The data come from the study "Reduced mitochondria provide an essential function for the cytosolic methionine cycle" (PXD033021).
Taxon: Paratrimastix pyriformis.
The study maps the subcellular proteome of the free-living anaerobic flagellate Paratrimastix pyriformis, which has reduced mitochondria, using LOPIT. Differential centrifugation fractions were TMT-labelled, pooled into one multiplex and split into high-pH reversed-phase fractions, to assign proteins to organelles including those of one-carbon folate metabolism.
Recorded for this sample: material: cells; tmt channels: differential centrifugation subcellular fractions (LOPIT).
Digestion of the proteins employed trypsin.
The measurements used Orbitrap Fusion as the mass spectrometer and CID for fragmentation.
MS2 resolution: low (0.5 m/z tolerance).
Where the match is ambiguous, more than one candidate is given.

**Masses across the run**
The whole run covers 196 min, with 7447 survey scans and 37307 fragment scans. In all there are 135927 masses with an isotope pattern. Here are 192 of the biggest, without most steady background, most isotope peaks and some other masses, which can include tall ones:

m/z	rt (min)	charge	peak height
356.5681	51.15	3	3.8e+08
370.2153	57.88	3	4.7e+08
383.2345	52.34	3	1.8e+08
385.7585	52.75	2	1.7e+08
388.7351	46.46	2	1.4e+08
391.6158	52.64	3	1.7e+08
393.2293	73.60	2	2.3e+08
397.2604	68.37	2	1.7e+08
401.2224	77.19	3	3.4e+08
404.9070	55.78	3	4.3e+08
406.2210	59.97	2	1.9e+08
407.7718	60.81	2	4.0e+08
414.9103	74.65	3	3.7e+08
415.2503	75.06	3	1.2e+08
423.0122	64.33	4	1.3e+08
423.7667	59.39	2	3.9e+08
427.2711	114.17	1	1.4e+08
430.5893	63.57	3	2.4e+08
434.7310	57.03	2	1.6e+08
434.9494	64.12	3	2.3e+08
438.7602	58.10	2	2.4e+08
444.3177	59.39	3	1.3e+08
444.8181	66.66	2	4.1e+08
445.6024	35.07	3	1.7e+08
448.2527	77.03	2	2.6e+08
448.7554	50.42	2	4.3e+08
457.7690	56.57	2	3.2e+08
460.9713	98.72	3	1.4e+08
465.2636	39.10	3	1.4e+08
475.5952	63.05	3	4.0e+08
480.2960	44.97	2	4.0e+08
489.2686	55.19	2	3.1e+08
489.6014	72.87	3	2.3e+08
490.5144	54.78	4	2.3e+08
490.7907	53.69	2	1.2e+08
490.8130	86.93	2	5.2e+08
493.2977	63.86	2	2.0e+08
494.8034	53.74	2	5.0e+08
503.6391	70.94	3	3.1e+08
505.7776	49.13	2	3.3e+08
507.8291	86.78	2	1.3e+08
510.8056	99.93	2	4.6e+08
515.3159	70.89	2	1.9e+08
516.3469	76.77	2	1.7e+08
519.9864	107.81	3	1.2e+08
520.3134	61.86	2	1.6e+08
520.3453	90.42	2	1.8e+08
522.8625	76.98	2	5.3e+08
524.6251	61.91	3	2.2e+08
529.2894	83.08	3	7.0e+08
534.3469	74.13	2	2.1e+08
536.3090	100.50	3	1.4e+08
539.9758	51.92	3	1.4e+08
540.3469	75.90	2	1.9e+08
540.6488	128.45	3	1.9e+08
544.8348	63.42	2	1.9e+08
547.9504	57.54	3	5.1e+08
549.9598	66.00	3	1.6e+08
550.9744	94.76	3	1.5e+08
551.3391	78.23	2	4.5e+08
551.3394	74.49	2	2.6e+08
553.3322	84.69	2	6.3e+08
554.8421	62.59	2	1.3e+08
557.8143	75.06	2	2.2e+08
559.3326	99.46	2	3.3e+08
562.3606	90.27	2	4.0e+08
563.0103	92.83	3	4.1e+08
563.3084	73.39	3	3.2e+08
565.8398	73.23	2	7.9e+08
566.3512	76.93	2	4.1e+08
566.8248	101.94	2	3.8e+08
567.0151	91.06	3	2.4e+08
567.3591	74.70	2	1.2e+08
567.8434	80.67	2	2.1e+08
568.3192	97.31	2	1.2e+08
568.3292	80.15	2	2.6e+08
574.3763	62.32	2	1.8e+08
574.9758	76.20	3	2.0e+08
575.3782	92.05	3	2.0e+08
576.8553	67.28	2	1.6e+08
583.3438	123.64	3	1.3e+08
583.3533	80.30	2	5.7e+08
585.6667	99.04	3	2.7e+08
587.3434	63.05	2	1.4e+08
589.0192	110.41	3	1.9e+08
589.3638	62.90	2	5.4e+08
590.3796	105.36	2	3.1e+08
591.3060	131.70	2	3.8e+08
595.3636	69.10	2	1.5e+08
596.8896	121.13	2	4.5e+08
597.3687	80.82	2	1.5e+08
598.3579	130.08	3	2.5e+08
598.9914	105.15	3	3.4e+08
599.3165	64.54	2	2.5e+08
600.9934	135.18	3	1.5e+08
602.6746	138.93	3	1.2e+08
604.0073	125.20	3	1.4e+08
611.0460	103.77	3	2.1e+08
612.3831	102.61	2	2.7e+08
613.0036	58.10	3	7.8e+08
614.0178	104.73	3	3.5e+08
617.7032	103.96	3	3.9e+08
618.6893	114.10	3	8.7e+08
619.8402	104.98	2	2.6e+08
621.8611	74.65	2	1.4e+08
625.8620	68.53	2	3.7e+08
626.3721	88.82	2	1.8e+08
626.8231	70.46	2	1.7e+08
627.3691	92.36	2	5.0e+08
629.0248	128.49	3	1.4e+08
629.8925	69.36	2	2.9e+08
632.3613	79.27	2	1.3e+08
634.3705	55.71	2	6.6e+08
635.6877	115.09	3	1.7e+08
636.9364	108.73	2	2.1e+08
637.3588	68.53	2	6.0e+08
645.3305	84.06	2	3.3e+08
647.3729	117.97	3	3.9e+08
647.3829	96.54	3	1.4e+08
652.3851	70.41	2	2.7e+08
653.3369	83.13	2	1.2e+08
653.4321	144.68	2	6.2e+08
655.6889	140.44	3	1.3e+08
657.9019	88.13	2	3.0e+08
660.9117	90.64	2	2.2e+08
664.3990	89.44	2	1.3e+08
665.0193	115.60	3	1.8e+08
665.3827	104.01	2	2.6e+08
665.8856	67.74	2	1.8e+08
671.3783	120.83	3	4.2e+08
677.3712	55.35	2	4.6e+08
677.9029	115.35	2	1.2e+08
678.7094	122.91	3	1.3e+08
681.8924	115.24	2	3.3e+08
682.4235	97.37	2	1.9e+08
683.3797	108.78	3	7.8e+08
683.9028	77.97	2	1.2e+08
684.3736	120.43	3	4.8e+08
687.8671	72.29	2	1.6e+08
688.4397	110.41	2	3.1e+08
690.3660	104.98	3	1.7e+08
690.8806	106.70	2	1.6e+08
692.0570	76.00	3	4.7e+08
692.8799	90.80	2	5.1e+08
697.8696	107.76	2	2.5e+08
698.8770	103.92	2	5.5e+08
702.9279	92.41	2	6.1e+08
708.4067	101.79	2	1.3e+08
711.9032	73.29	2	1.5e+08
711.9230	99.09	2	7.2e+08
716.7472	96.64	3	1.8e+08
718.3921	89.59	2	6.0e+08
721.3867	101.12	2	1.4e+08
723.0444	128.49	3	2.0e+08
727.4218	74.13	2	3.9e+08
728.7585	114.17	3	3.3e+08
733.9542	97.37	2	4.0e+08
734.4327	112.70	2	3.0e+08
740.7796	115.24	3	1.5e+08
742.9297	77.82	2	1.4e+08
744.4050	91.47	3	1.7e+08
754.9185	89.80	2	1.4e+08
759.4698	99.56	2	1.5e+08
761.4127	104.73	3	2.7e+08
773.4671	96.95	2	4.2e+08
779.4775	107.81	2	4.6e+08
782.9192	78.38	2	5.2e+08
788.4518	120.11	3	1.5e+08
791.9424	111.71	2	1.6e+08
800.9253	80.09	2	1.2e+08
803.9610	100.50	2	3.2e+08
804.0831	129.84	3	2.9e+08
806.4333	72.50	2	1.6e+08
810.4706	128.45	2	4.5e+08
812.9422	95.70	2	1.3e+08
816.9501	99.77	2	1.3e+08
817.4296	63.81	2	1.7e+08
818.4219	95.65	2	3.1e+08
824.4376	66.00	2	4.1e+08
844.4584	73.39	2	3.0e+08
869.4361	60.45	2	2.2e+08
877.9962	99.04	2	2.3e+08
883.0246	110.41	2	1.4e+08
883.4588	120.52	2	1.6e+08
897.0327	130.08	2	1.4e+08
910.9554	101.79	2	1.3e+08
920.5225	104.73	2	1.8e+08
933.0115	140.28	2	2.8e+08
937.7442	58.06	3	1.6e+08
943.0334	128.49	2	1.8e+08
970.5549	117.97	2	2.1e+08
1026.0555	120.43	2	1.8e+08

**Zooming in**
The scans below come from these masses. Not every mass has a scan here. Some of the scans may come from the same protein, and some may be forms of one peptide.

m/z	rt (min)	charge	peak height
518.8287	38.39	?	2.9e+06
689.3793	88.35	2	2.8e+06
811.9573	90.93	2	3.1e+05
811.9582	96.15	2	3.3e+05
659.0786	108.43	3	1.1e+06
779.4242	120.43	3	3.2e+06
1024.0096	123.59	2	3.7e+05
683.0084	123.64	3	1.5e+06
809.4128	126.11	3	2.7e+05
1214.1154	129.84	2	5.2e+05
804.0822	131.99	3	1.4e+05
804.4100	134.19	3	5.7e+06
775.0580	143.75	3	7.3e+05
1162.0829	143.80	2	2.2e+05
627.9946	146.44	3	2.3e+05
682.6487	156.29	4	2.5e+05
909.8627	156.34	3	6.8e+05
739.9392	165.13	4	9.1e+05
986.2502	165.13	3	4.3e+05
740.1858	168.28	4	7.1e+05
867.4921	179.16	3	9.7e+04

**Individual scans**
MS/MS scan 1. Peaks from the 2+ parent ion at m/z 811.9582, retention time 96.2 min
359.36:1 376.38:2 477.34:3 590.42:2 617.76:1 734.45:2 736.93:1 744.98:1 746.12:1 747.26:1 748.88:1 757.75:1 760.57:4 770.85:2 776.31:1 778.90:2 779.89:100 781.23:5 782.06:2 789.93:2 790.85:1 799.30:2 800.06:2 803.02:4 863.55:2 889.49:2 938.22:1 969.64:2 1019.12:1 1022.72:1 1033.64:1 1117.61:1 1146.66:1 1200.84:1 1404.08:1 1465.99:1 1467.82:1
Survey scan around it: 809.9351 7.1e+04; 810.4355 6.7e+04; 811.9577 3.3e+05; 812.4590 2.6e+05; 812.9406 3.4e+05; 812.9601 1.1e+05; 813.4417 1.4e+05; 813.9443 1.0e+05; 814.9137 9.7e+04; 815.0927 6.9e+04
Assignments:
  477.34 y2
  590.42 y3
  760.57 y5
  889.49 y6
  863.55 b5
  803.02 precursor-H2O++
Peptide call: [+229.1629]-EM[+15.9949]VEEGLITK[+229.1629]
Confidence: 90%
Also possible: none in contention
From: Pyruvate, phosphate dikinase (PPDK, A0SNX6)

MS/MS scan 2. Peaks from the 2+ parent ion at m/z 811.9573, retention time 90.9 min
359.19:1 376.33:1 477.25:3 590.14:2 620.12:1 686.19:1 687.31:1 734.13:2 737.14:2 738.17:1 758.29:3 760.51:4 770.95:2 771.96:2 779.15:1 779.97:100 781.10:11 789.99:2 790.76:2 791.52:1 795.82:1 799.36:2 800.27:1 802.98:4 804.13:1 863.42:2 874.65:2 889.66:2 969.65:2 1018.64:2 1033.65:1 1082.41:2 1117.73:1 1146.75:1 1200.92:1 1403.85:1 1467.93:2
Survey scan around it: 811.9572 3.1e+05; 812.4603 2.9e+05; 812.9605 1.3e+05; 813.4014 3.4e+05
The same precursor as scan 1, but 5 min earlier. The peaks in common include that scan's y2, y5 and y6.
Assignments:
  477.25 y2
  760.51 y5
  889.66 y6
  734.13 b4
  802.98 precursor-H2O++
Peptide call: [+229.1629]-EM[+15.9949]VEEGLITK[+229.1629]
Confidence: 90%
Also possible: none in contention
From: Pyruvate, phosphate dikinase (PPDK, A0SNX6)

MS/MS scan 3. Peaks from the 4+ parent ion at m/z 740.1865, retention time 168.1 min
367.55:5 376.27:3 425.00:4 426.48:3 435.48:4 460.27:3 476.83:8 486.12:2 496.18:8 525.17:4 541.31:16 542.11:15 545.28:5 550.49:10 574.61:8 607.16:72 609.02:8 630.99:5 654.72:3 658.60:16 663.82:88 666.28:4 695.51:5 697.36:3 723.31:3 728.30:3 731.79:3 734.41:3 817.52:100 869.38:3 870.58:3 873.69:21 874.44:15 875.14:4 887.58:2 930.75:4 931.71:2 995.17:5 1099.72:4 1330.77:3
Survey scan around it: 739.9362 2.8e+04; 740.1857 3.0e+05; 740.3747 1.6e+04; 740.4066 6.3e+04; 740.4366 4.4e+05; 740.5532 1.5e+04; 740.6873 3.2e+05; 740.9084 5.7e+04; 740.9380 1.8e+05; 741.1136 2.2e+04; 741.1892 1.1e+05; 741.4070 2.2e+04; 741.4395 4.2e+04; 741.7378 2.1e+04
Assignments:
  376.27 y1
  425.00 y3++
  460.27 y4++
  630.99 y7++
  873.69 y11++
  870.58 b6
  1099.72 b8
  550.49 b8++
  607.16 b9++
  663.82 b10++
Peptide call: [+229.1629]-IDPN[+0.9840]SLTQLLFPQLVEADK[+229.1629]K[+229.1629]
Confidence: 50%
Also possible: [+229.1629]-IDPNSLTQ[+0.9840]LLFPQLVEADK[+229.1629]K[+229.1629] (prob. 15%); [+229.1629]-IDPNSLTQLLFPQ[+0.9840]LVEADK[+229.1629]K[+229.1629] (prob. 15%)
From: Pyruvate, phosphate dikinase (PPDK, A0SNX6)

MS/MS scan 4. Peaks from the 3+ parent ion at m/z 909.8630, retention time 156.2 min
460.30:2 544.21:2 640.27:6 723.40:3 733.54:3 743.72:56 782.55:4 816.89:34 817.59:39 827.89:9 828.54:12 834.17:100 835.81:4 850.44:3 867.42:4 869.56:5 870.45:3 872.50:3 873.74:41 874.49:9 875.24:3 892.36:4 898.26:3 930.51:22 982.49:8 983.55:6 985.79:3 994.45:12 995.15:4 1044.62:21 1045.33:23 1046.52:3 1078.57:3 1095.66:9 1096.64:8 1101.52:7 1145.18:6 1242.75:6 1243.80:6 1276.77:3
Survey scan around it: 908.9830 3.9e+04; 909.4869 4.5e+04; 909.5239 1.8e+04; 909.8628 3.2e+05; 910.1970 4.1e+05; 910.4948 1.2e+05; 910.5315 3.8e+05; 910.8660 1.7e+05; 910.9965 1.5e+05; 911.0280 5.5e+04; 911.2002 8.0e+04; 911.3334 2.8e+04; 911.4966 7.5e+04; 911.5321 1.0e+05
Assignments:
  733.54 y2
  460.30 y4++
  743.72 y9++
  816.89 y10++
  873.74 y11++
  930.51 y12++
  994.45 y13++
  1044.62 y14++
  1101.52 y15++
  834.17 y18+++
  640.27 b6
  869.56 b8
  982.49 b9
  1095.66 b10
  1242.75 b11
  1243.80 y7-NH3
  827.89 y18-H2O+++
  723.40 b7-H2O
  870.45 b8 isotope
  983.55 b9 isotope
  1096.64 b10 isotope
Peptide call: IDPNSLTQLLFPQLVEADK[+229.1629]K[+229.1629]
Confidence: 99%
Also possible: none in contention
From: Pyruvate, phosphate dikinase (PPDK, A0SNX6)

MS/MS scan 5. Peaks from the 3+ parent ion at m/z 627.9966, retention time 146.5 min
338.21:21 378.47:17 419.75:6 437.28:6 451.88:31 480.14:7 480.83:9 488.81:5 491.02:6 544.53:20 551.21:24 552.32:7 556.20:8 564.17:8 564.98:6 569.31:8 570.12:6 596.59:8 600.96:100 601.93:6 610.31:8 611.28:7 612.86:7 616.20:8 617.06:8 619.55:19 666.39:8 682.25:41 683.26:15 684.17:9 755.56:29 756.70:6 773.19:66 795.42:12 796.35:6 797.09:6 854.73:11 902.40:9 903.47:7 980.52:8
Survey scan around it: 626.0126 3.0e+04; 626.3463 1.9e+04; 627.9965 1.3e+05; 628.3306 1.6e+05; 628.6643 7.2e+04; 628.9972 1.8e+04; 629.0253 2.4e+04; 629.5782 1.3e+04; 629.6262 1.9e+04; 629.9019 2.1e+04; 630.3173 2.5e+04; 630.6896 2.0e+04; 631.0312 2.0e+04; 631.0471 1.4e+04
Assignments:
  338.21 y2
  437.28 y3
  551.21 y4
  682.25 y5
  795.42 y6
  980.52 y8
  491.02 y8++
  564.17 y9++
  755.56 b5
  378.47 b5++
  902.40 b6
  451.88 b6++
  480.14 b7++
  544.53 b8++
  600.96 b9++
  773.19 b12++
  854.73 b13++
  552.32 y4 isotope
  683.26 y5 isotope
  756.70 b5 isotope
  796.35 y6 isotope
Peptide call: [+229.1629]-DLPEAFGQLMNVYR
Confidence: 99%
Also possible: none in contention
From: Pyruvate, phosphate dikinase (PPDK, A0SNX6)

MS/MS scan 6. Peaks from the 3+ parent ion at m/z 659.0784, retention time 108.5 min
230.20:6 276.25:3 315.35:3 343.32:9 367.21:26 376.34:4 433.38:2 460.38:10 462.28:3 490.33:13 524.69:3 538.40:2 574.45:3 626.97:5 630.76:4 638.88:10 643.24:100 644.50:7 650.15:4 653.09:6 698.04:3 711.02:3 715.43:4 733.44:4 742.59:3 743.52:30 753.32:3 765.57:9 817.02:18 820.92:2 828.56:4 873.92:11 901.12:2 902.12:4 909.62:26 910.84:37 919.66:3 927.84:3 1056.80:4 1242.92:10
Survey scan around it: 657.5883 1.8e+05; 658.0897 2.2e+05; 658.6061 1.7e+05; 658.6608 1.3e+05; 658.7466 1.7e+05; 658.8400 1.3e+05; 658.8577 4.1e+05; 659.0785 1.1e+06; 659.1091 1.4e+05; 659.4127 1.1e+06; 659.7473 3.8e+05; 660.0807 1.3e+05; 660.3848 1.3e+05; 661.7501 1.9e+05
Relative to scan 4, the neutral mass is about 752.35 Da lighter. The peaks in common include scan 4's y2, y4++, y9++ and y10++. Shifted by that mass: scan 4's b10 to 343.32 (b1 here), b11 to 490.33 (b2 here).
Assignments:
  376.34 y1
  733.44 y2
  367.21 y2++
  919.66 y4
  460.38 y4++
  574.45 y6++
  743.52 y9++
  817.02 y10++
  343.32 b1
  490.33 b2
  715.43 b4
  828.56 b5
  1056.80 b7
  909.62 b6-H2O
  315.35 a1
  462.28 a2
  1242.92 b9 or y7-H2O
  653.09 precursor-H2O+++
Peptide call: [+229.1629]-LFPQLVEADK[+229.1629]K[+229.1629]
Confidence: 99%
Also possible: none in contention
From: Pyruvate, phosphate dikinase (PPDK, A0SNX6)

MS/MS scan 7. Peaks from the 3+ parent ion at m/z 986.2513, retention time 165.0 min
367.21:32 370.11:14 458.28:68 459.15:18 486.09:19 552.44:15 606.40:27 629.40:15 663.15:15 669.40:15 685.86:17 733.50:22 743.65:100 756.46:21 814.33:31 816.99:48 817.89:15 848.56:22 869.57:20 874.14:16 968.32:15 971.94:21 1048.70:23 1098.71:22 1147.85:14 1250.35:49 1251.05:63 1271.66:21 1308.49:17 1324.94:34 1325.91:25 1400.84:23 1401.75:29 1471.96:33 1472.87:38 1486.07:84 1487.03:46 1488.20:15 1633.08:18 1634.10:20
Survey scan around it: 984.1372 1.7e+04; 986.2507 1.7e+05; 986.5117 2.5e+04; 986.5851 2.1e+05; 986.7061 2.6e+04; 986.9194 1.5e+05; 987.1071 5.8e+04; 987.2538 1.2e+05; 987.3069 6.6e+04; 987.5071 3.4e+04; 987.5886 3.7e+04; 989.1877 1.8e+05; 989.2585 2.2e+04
Compared with scan 4, this peptide measures about 229.16 Da heavier. Shared peaks include scan 4's y2, y9++ and y10++. Moved by the same mass: scan 4's b6 to 869.57, b8 to 1098.71, b10 to 1324.94, b11 to 1471.96.
Assignments:
  733.50 y2
  367.21 y2++
  848.56 y3
  1048.70 y5
  1147.85 y6
  1486.07 y9
  743.65 y9++
  1633.08 y10
  816.99 y10++
  1250.35 y18++
  458.28 b2
  669.40 b4
  756.46 b5
  869.57 b6
  486.09 b7++
  1098.71 b8
  606.40 b9++
  1324.94 b10
  663.15 b10++
  1471.96 b11
  459.15 b2 isotope
  1325.91 b10 isotope
  1472.87 b11 isotope
  1487.03 y9 isotope
  1634.10 y10 isotope
Peptide call: [+229.1629]-IDPNSLTQLLFPQLVEADK[+229.1629]K[+229.1629]
Confidence: 99%
Also possible: none in contention
From: Pyruvate, phosphate dikinase (PPDK, A0SNX6)

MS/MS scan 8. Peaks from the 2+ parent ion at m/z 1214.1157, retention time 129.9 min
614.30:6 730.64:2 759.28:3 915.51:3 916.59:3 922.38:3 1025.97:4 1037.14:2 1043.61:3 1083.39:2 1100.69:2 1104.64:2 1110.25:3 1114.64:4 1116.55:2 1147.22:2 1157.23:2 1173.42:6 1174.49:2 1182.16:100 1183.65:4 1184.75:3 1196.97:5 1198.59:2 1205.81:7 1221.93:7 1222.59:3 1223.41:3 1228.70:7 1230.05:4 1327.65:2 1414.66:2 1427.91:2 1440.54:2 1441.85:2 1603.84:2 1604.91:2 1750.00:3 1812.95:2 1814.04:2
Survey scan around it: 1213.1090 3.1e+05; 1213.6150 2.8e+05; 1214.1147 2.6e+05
Assignments:
  614.30 y6
  915.51 y9
  1043.61 y10
  1114.64 y11
  1228.70 y12
  1327.65 y13
  1198.59 b8
  1812.95 b14
  1814.04 b14 isotope
Peptide call: [+229.1629]-M[+15.9949]PYGEYLVNAQGEDVVAGIR via the M+1 peak
Confidence: 90%
Also possible: none in contention
From: Pyruvate, phosphate dikinase (PPDK, A0SNX6)

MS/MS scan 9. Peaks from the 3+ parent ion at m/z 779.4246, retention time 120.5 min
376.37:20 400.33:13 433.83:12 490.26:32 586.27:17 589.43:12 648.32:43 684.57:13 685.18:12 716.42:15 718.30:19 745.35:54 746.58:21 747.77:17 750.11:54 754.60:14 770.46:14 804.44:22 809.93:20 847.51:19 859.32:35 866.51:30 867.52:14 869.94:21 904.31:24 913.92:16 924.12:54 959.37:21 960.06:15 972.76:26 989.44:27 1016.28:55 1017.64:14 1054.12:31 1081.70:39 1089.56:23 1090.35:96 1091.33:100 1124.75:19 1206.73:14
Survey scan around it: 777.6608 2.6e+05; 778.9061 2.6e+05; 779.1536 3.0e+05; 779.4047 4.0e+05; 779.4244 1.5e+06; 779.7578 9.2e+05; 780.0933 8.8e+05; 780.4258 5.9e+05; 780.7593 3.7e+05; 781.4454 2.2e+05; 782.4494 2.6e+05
Assignments:
  1206.73 y8
  745.35 y11++
  809.93 y12++
  589.43 b3
  718.30 b4
  847.51 b5
  904.31 b6
  1017.64 b7
  859.32 b11++
  959.37 b13++
  1016.28 b14++
  1081.70 b15++
  490.26 y4 or b2
  924.12 y14++ or b12++
  989.44 y15++ or a7
Peptide call: [+229.1629]-EMVEEGLITK[+229.1629]EEALMR
Confidence: 99%
Also possible: none in contention
From: Pyruvate, phosphate dikinase (PPDK, A0SNX6)

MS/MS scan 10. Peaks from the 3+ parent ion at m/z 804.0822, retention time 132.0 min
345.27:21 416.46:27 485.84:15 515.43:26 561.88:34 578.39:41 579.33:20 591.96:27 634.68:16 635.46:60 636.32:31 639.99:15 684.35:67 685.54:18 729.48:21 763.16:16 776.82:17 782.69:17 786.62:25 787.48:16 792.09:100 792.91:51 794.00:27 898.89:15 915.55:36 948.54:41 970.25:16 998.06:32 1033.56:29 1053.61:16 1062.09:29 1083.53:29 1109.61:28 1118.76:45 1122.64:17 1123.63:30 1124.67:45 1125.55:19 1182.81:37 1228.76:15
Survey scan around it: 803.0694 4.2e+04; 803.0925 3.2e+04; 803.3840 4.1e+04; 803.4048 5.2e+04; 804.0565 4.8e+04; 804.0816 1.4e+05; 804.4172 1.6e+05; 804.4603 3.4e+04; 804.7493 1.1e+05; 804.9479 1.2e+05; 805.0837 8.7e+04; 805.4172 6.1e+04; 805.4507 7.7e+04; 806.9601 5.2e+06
Assignments:
  345.27 y3
  515.43 y5
  729.48 y7
  915.55 y9
  1228.76 y12
  485.84 b6++
  1083.53 b7
  591.96 b8++
  684.35 b10++
  776.82 b12++
  898.89 b14++
  948.54 b15++
  998.06 b16++
  1033.56 b17++
  1062.09 b18++
  1118.76 b19++
  1109.61 b19-H2O++
Peptide call: [+229.1629]-MPYGEYLVNAQGEDVVAGIR
Confidence: 90%
Also possible: none in contention
From: Pyruvate, phosphate dikinase (PPDK, A0SNX6)

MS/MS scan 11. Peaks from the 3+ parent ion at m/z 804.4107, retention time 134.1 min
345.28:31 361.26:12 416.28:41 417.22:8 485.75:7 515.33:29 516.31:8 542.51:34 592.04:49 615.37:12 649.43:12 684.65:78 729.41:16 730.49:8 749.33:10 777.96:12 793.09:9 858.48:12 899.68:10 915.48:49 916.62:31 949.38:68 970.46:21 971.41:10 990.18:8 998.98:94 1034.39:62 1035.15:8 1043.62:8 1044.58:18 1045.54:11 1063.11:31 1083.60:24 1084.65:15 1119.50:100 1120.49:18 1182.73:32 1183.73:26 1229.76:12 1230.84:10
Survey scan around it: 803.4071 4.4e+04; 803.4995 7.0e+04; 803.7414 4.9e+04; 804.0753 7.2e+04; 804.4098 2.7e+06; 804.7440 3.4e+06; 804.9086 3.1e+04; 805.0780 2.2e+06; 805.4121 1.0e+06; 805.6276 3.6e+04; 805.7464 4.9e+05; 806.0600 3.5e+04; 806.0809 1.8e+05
Relative to scan 10, the neutral mass is about 0.99 Da heavier. Recurring here: that scan's b6++, b7, b8++, b10++, y3, y5, y7 and y9.
Assignments:
  345.28 y3
  416.28 y4
  515.33 y5
  729.41 y7
  858.48 y8
  915.48 y9
  1044.58 y10
  1229.76 y12
  615.37 y12++
  361.26 b1
  970.46 b6
  485.75 b6++
  1083.60 b7
  542.51 b7++
  1182.73 b8
  592.04 b8++
  684.65 b10++
  749.33 b11++
  899.68 b14++
  949.38 b15++
  998.98 b16++
  1034.39 b17++
  1119.50 b19++
  417.22 y4 isotope
  516.31 y5 isotope
  730.49 y7 isotope
  916.62 y9 isotope
  971.41 b6 isotope
  1045.54 y10 isotope
  1084.65 b7 isotope
  1183.73 b8 isotope
  1230.84 y12 isotope
Peptide call: [+229.1629]-MPYGEYLVNAQ[+0.9840]GEDVVAGIR
Confidence: 55%
Also possible: [+229.1629]-MPYGEYLVN[+0.9840]AQGEDVVAGIR (prob. 45%)
From: Pyruvate, phosphate dikinase (PPDK, A0SNX6)

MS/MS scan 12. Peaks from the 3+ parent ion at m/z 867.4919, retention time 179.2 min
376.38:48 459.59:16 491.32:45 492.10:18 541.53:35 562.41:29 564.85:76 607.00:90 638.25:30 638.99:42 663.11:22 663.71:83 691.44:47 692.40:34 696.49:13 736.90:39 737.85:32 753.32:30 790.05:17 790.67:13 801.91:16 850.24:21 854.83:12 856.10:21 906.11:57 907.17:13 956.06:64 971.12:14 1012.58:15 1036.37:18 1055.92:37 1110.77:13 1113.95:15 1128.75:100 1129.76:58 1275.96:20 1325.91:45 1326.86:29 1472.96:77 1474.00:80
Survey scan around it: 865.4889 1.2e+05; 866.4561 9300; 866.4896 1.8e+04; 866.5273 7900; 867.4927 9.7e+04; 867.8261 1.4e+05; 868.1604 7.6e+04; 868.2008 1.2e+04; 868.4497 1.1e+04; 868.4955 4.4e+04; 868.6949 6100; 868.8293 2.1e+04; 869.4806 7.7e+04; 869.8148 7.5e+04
Assignments:
  376.38 y1
  491.32 y2
  562.41 y3
  691.44 y4
  790.67 y5
  1128.75 y8
  564.85 y8++
  1275.96 y9
  638.25 y9++
  607.00 b9++
  1325.91 b10
  663.71 b10++
  1472.96 b11
  736.90 b11++
  906.11 b14++
  1055.92 b17++
  1110.77 y8-H2O
  1326.86 b10 isotope
  1474.00 b11 isotope
Peptide call: [+229.1629]-IDPN[+0.9840]SLTQLLFPQLVEADK[+229.1629]
Confidence: 65%
Also possible: [+229.1629]-IDPNSLTQ[+0.9840]LLFPQLVEADK[+229.1629] (prob. 25%)
From: Pyruvate, phosphate dikinase (PPDK, A0SNX6)

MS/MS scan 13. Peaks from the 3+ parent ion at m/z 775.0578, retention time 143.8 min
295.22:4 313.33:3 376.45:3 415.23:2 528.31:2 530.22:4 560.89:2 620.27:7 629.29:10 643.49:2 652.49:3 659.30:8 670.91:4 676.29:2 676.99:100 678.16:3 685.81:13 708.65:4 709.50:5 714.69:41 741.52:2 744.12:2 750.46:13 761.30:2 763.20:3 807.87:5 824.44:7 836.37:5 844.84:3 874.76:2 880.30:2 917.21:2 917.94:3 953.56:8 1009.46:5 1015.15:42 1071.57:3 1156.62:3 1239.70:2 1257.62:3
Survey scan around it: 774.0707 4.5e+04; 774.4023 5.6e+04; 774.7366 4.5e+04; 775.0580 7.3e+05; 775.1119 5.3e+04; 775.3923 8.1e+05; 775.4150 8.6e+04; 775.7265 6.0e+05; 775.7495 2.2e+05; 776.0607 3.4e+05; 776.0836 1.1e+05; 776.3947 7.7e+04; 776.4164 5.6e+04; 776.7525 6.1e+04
Assignments:
  295.22 y2
  652.49 y3
  709.50 y4
  824.44 y5
  953.56 y6
  1009.46 b6
  1156.62 b7
  1257.62 b8
  629.29 b8++
  685.81 b9++
  750.46 b10++
  807.87 b11++
  836.37 b12++
  1015.15 b13++
  1071.57 b14++
  1239.70 b8-H2O
  676.99 b9-H2O++
  741.52 b10-H2O++
Peptide call: [+229.1629]-EMQDFEFTIEDGK[+229.1629]LY
Confidence: 99%
Also possible: none in contention
From: Pyruvate, phosphate dikinase (PPDK, A0SNX6)

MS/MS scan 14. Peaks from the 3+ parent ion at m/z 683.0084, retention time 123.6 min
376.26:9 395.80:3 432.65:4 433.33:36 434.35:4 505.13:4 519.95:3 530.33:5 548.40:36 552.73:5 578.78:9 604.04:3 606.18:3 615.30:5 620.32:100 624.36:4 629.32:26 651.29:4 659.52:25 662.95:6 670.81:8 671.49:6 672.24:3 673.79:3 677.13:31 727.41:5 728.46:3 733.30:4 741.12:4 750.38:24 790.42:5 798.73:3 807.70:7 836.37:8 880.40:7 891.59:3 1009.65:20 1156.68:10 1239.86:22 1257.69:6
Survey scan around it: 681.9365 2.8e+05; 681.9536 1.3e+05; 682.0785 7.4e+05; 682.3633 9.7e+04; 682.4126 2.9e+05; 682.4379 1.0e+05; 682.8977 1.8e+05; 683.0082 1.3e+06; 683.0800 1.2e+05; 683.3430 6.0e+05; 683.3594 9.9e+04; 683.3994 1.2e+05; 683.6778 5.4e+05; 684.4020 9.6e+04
Against scan 13, the neutral mass is about 276.15 Da lighter. The peaks in common include scan 13's b6, b7, b8, b8++ and b10++. Moved by the same mass: that scan's y3 to 376.26 (y1 here), y4 to 433.33 (y2 here), y5 to 548.40 (y3 here).
Assignments:
  376.26 y1
  433.33 y2
  548.40 y3
  790.42 y5
  395.80 y5++
  891.59 y6
  519.95 y7++
  733.30 b4
  880.40 b5
  1009.65 b6
  1156.68 b7
  578.78 b7++
  1257.69 b8
  629.32 b8++
  750.38 b10++
  530.33 y3-H2O
  659.52 y4-H2O
  620.32 b8-H2O++
  434.35 y2 isotope
Peptide call: [+229.1629]-EMQDFEFTIEDGK[+229.1629]
Confidence: 99%
Also possible: none in contention
From: Pyruvate, phosphate dikinase (PPDK, A0SNX6)

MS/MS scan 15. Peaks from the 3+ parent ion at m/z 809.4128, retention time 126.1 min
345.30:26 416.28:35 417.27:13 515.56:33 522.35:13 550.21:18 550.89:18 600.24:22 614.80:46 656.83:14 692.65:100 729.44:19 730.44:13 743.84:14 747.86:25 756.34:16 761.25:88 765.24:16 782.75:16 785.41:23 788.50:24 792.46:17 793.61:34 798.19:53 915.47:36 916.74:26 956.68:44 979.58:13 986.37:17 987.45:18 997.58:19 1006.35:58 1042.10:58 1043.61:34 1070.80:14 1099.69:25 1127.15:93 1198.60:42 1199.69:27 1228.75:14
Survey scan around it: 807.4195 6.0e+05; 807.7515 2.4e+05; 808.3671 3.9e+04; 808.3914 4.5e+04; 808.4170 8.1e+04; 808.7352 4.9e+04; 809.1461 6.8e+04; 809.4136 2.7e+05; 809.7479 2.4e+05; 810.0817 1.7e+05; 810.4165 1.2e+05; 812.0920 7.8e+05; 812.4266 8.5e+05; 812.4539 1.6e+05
Relative to scan 10, the neutral mass is about 15.99 Da heavier. Recurring here: scan 10's y3, y5, y7, y9 and y12. Shifted by that mass, divided by the ion's charge: that scan's b7 to 1099.69, b10++ to 692.65, b15++ to 956.68, b16++ to 1006.35.
Assignments:
  345.30 y3
  416.28 y4
  515.56 y5
  729.44 y7
  915.47 y9
  1043.61 y10
  522.35 y10++
  1228.75 y12
  614.80 y12++
  986.37 b6
  1099.69 b7
  1198.60 b8
  692.65 b10++
  756.34 b11++
  956.68 b15++
  1006.35 b16++
  417.27 y4 isotope
  1199.69 b8 isotope
Peptide call: [+229.1629]-M[+15.9949]PYGEYLVNAQGEDVVAGIR
Confidence: 99%
Also possible: none in contention
From: Pyruvate, phosphate dikinase (PPDK, A0SNX6)

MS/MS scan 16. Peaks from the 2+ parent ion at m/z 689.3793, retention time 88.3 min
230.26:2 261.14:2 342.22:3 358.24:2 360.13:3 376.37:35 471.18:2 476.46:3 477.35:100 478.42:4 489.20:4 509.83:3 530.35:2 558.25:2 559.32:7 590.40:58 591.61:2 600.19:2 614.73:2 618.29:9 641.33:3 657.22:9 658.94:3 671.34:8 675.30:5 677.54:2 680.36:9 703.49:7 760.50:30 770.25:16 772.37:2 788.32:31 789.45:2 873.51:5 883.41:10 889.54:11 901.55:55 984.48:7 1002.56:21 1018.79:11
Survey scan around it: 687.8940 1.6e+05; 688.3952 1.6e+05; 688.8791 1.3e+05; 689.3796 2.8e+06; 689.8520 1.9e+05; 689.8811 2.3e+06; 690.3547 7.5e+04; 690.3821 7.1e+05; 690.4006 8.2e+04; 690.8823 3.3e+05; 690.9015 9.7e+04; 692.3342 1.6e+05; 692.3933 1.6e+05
Relative to scan 2, the neutral mass is about 245.16 Da lighter. Recurring here: that scan's y2, y5 and y6. Shifted by that mass: scan 2's b4 to 489.20.
Assignments:
  376.37 y1
  477.35 y2
  590.40 y3
  703.49 y4
  760.50 y5
  889.54 y6
  1018.79 y7
  509.83 y7++
  559.32 y8++
  261.14 b2
  360.13 b3
  489.20 b4
  618.29 b5
  675.30 b6
  788.32 b7
  901.55 b8
  1002.56 b9
  358.24 y1-H2O
  342.22 b3-H2O
  471.18 b4-H2O
  600.19 b5-H2O
  657.22 b6-H2O
  770.25 b7-H2O
  883.41 b8-H2O
  984.48 b9-H2O
  873.51 a8
  680.36 precursor-H2O++
  478.42 y2 isotope
  789.45 b7 isotope
Peptide call: EMVEEGLITK[+229.1629]
Confidence: 99%
Also possible: none in contention
From: Pyruvate, phosphate dikinase (PPDK, A0SNX6)

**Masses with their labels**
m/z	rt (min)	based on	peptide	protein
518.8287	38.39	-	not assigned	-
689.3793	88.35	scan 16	EMVEEGLITK[+229.1629]	PPDK
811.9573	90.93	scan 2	[+229.1629]-EM[+15.9949]VEEGLITK[+229.1629]	PPDK
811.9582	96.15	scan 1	[+229.1629]-EM[+15.9949]VEEGLITK[+229.1629]	PPDK
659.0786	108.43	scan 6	[+229.1629]-LFPQLVEADK[+229.1629]K[+229.1629]	PPDK
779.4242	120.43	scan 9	[+229.1629]-EMVEEGLITK[+229.1629]EEALMR	PPDK
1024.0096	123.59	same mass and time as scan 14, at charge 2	[+229.1629]-EMQDFEFTIEDGK[+229.1629]	PPDK
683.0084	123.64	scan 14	[+229.1629]-EMQDFEFTIEDGK[+229.1629]	PPDK
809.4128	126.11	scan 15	[+229.1629]-M[+15.9949]PYGEYLVNAQGEDVVAGIR	PPDK
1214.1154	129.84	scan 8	[+229.1629]-M[+15.9949]PYGEYLVNAQGEDVVAGIR via the M+1 peak	PPDK
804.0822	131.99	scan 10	[+229.1629]-MPYGEYLVNAQGEDVVAGIR	PPDK
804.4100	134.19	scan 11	[+229.1629]-MPYGEYLVNAQ[+0.9840]GEDVVAGIR (site uncertain)	PPDK
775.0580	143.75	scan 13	[+229.1629]-EMQDFEFTIEDGK[+229.1629]LY	PPDK
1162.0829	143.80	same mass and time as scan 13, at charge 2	[+229.1629]-EMQDFEFTIEDGK[+229.1629]LY	PPDK
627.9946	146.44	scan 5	[+229.1629]-DLPEAFGQLMNVYR	PPDK
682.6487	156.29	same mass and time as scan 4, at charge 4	IDPNSLTQLLFPQLVEADK[+229.1629]K[+229.1629]	PPDK
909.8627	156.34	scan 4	IDPNSLTQLLFPQLVEADK[+229.1629]K[+229.1629]	PPDK
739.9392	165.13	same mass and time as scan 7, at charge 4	[+229.1629]-IDPNSLTQLLFPQLVEADK[+229.1629]K[+229.1629]	PPDK
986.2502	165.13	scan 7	[+229.1629]-IDPNSLTQLLFPQLVEADK[+229.1629]K[+229.1629]	PPDK
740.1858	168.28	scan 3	[+229.1629]-IDPN[+0.9840]SLTQLLFPQLVEADK[+229.1629]K[+229.1629] (site uncertain)	PPDK
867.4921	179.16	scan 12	[+229.1629]-IDPN[+0.9840]SLTQLLFPQLVEADK[+229.1629] (site uncertain)	PPDK

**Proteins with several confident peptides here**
- Scans 1, 2, 3, 4, 5, 6, 7, 8, 9, 10, 11, 12, 13, 14, 15 and 16: 9 peptides of Pyruvate, phosphate dikinase (PPDK, A0SNX6). These scans cover residues 261-280, 291-304, 312-326 and 346-381 of its 878 residues.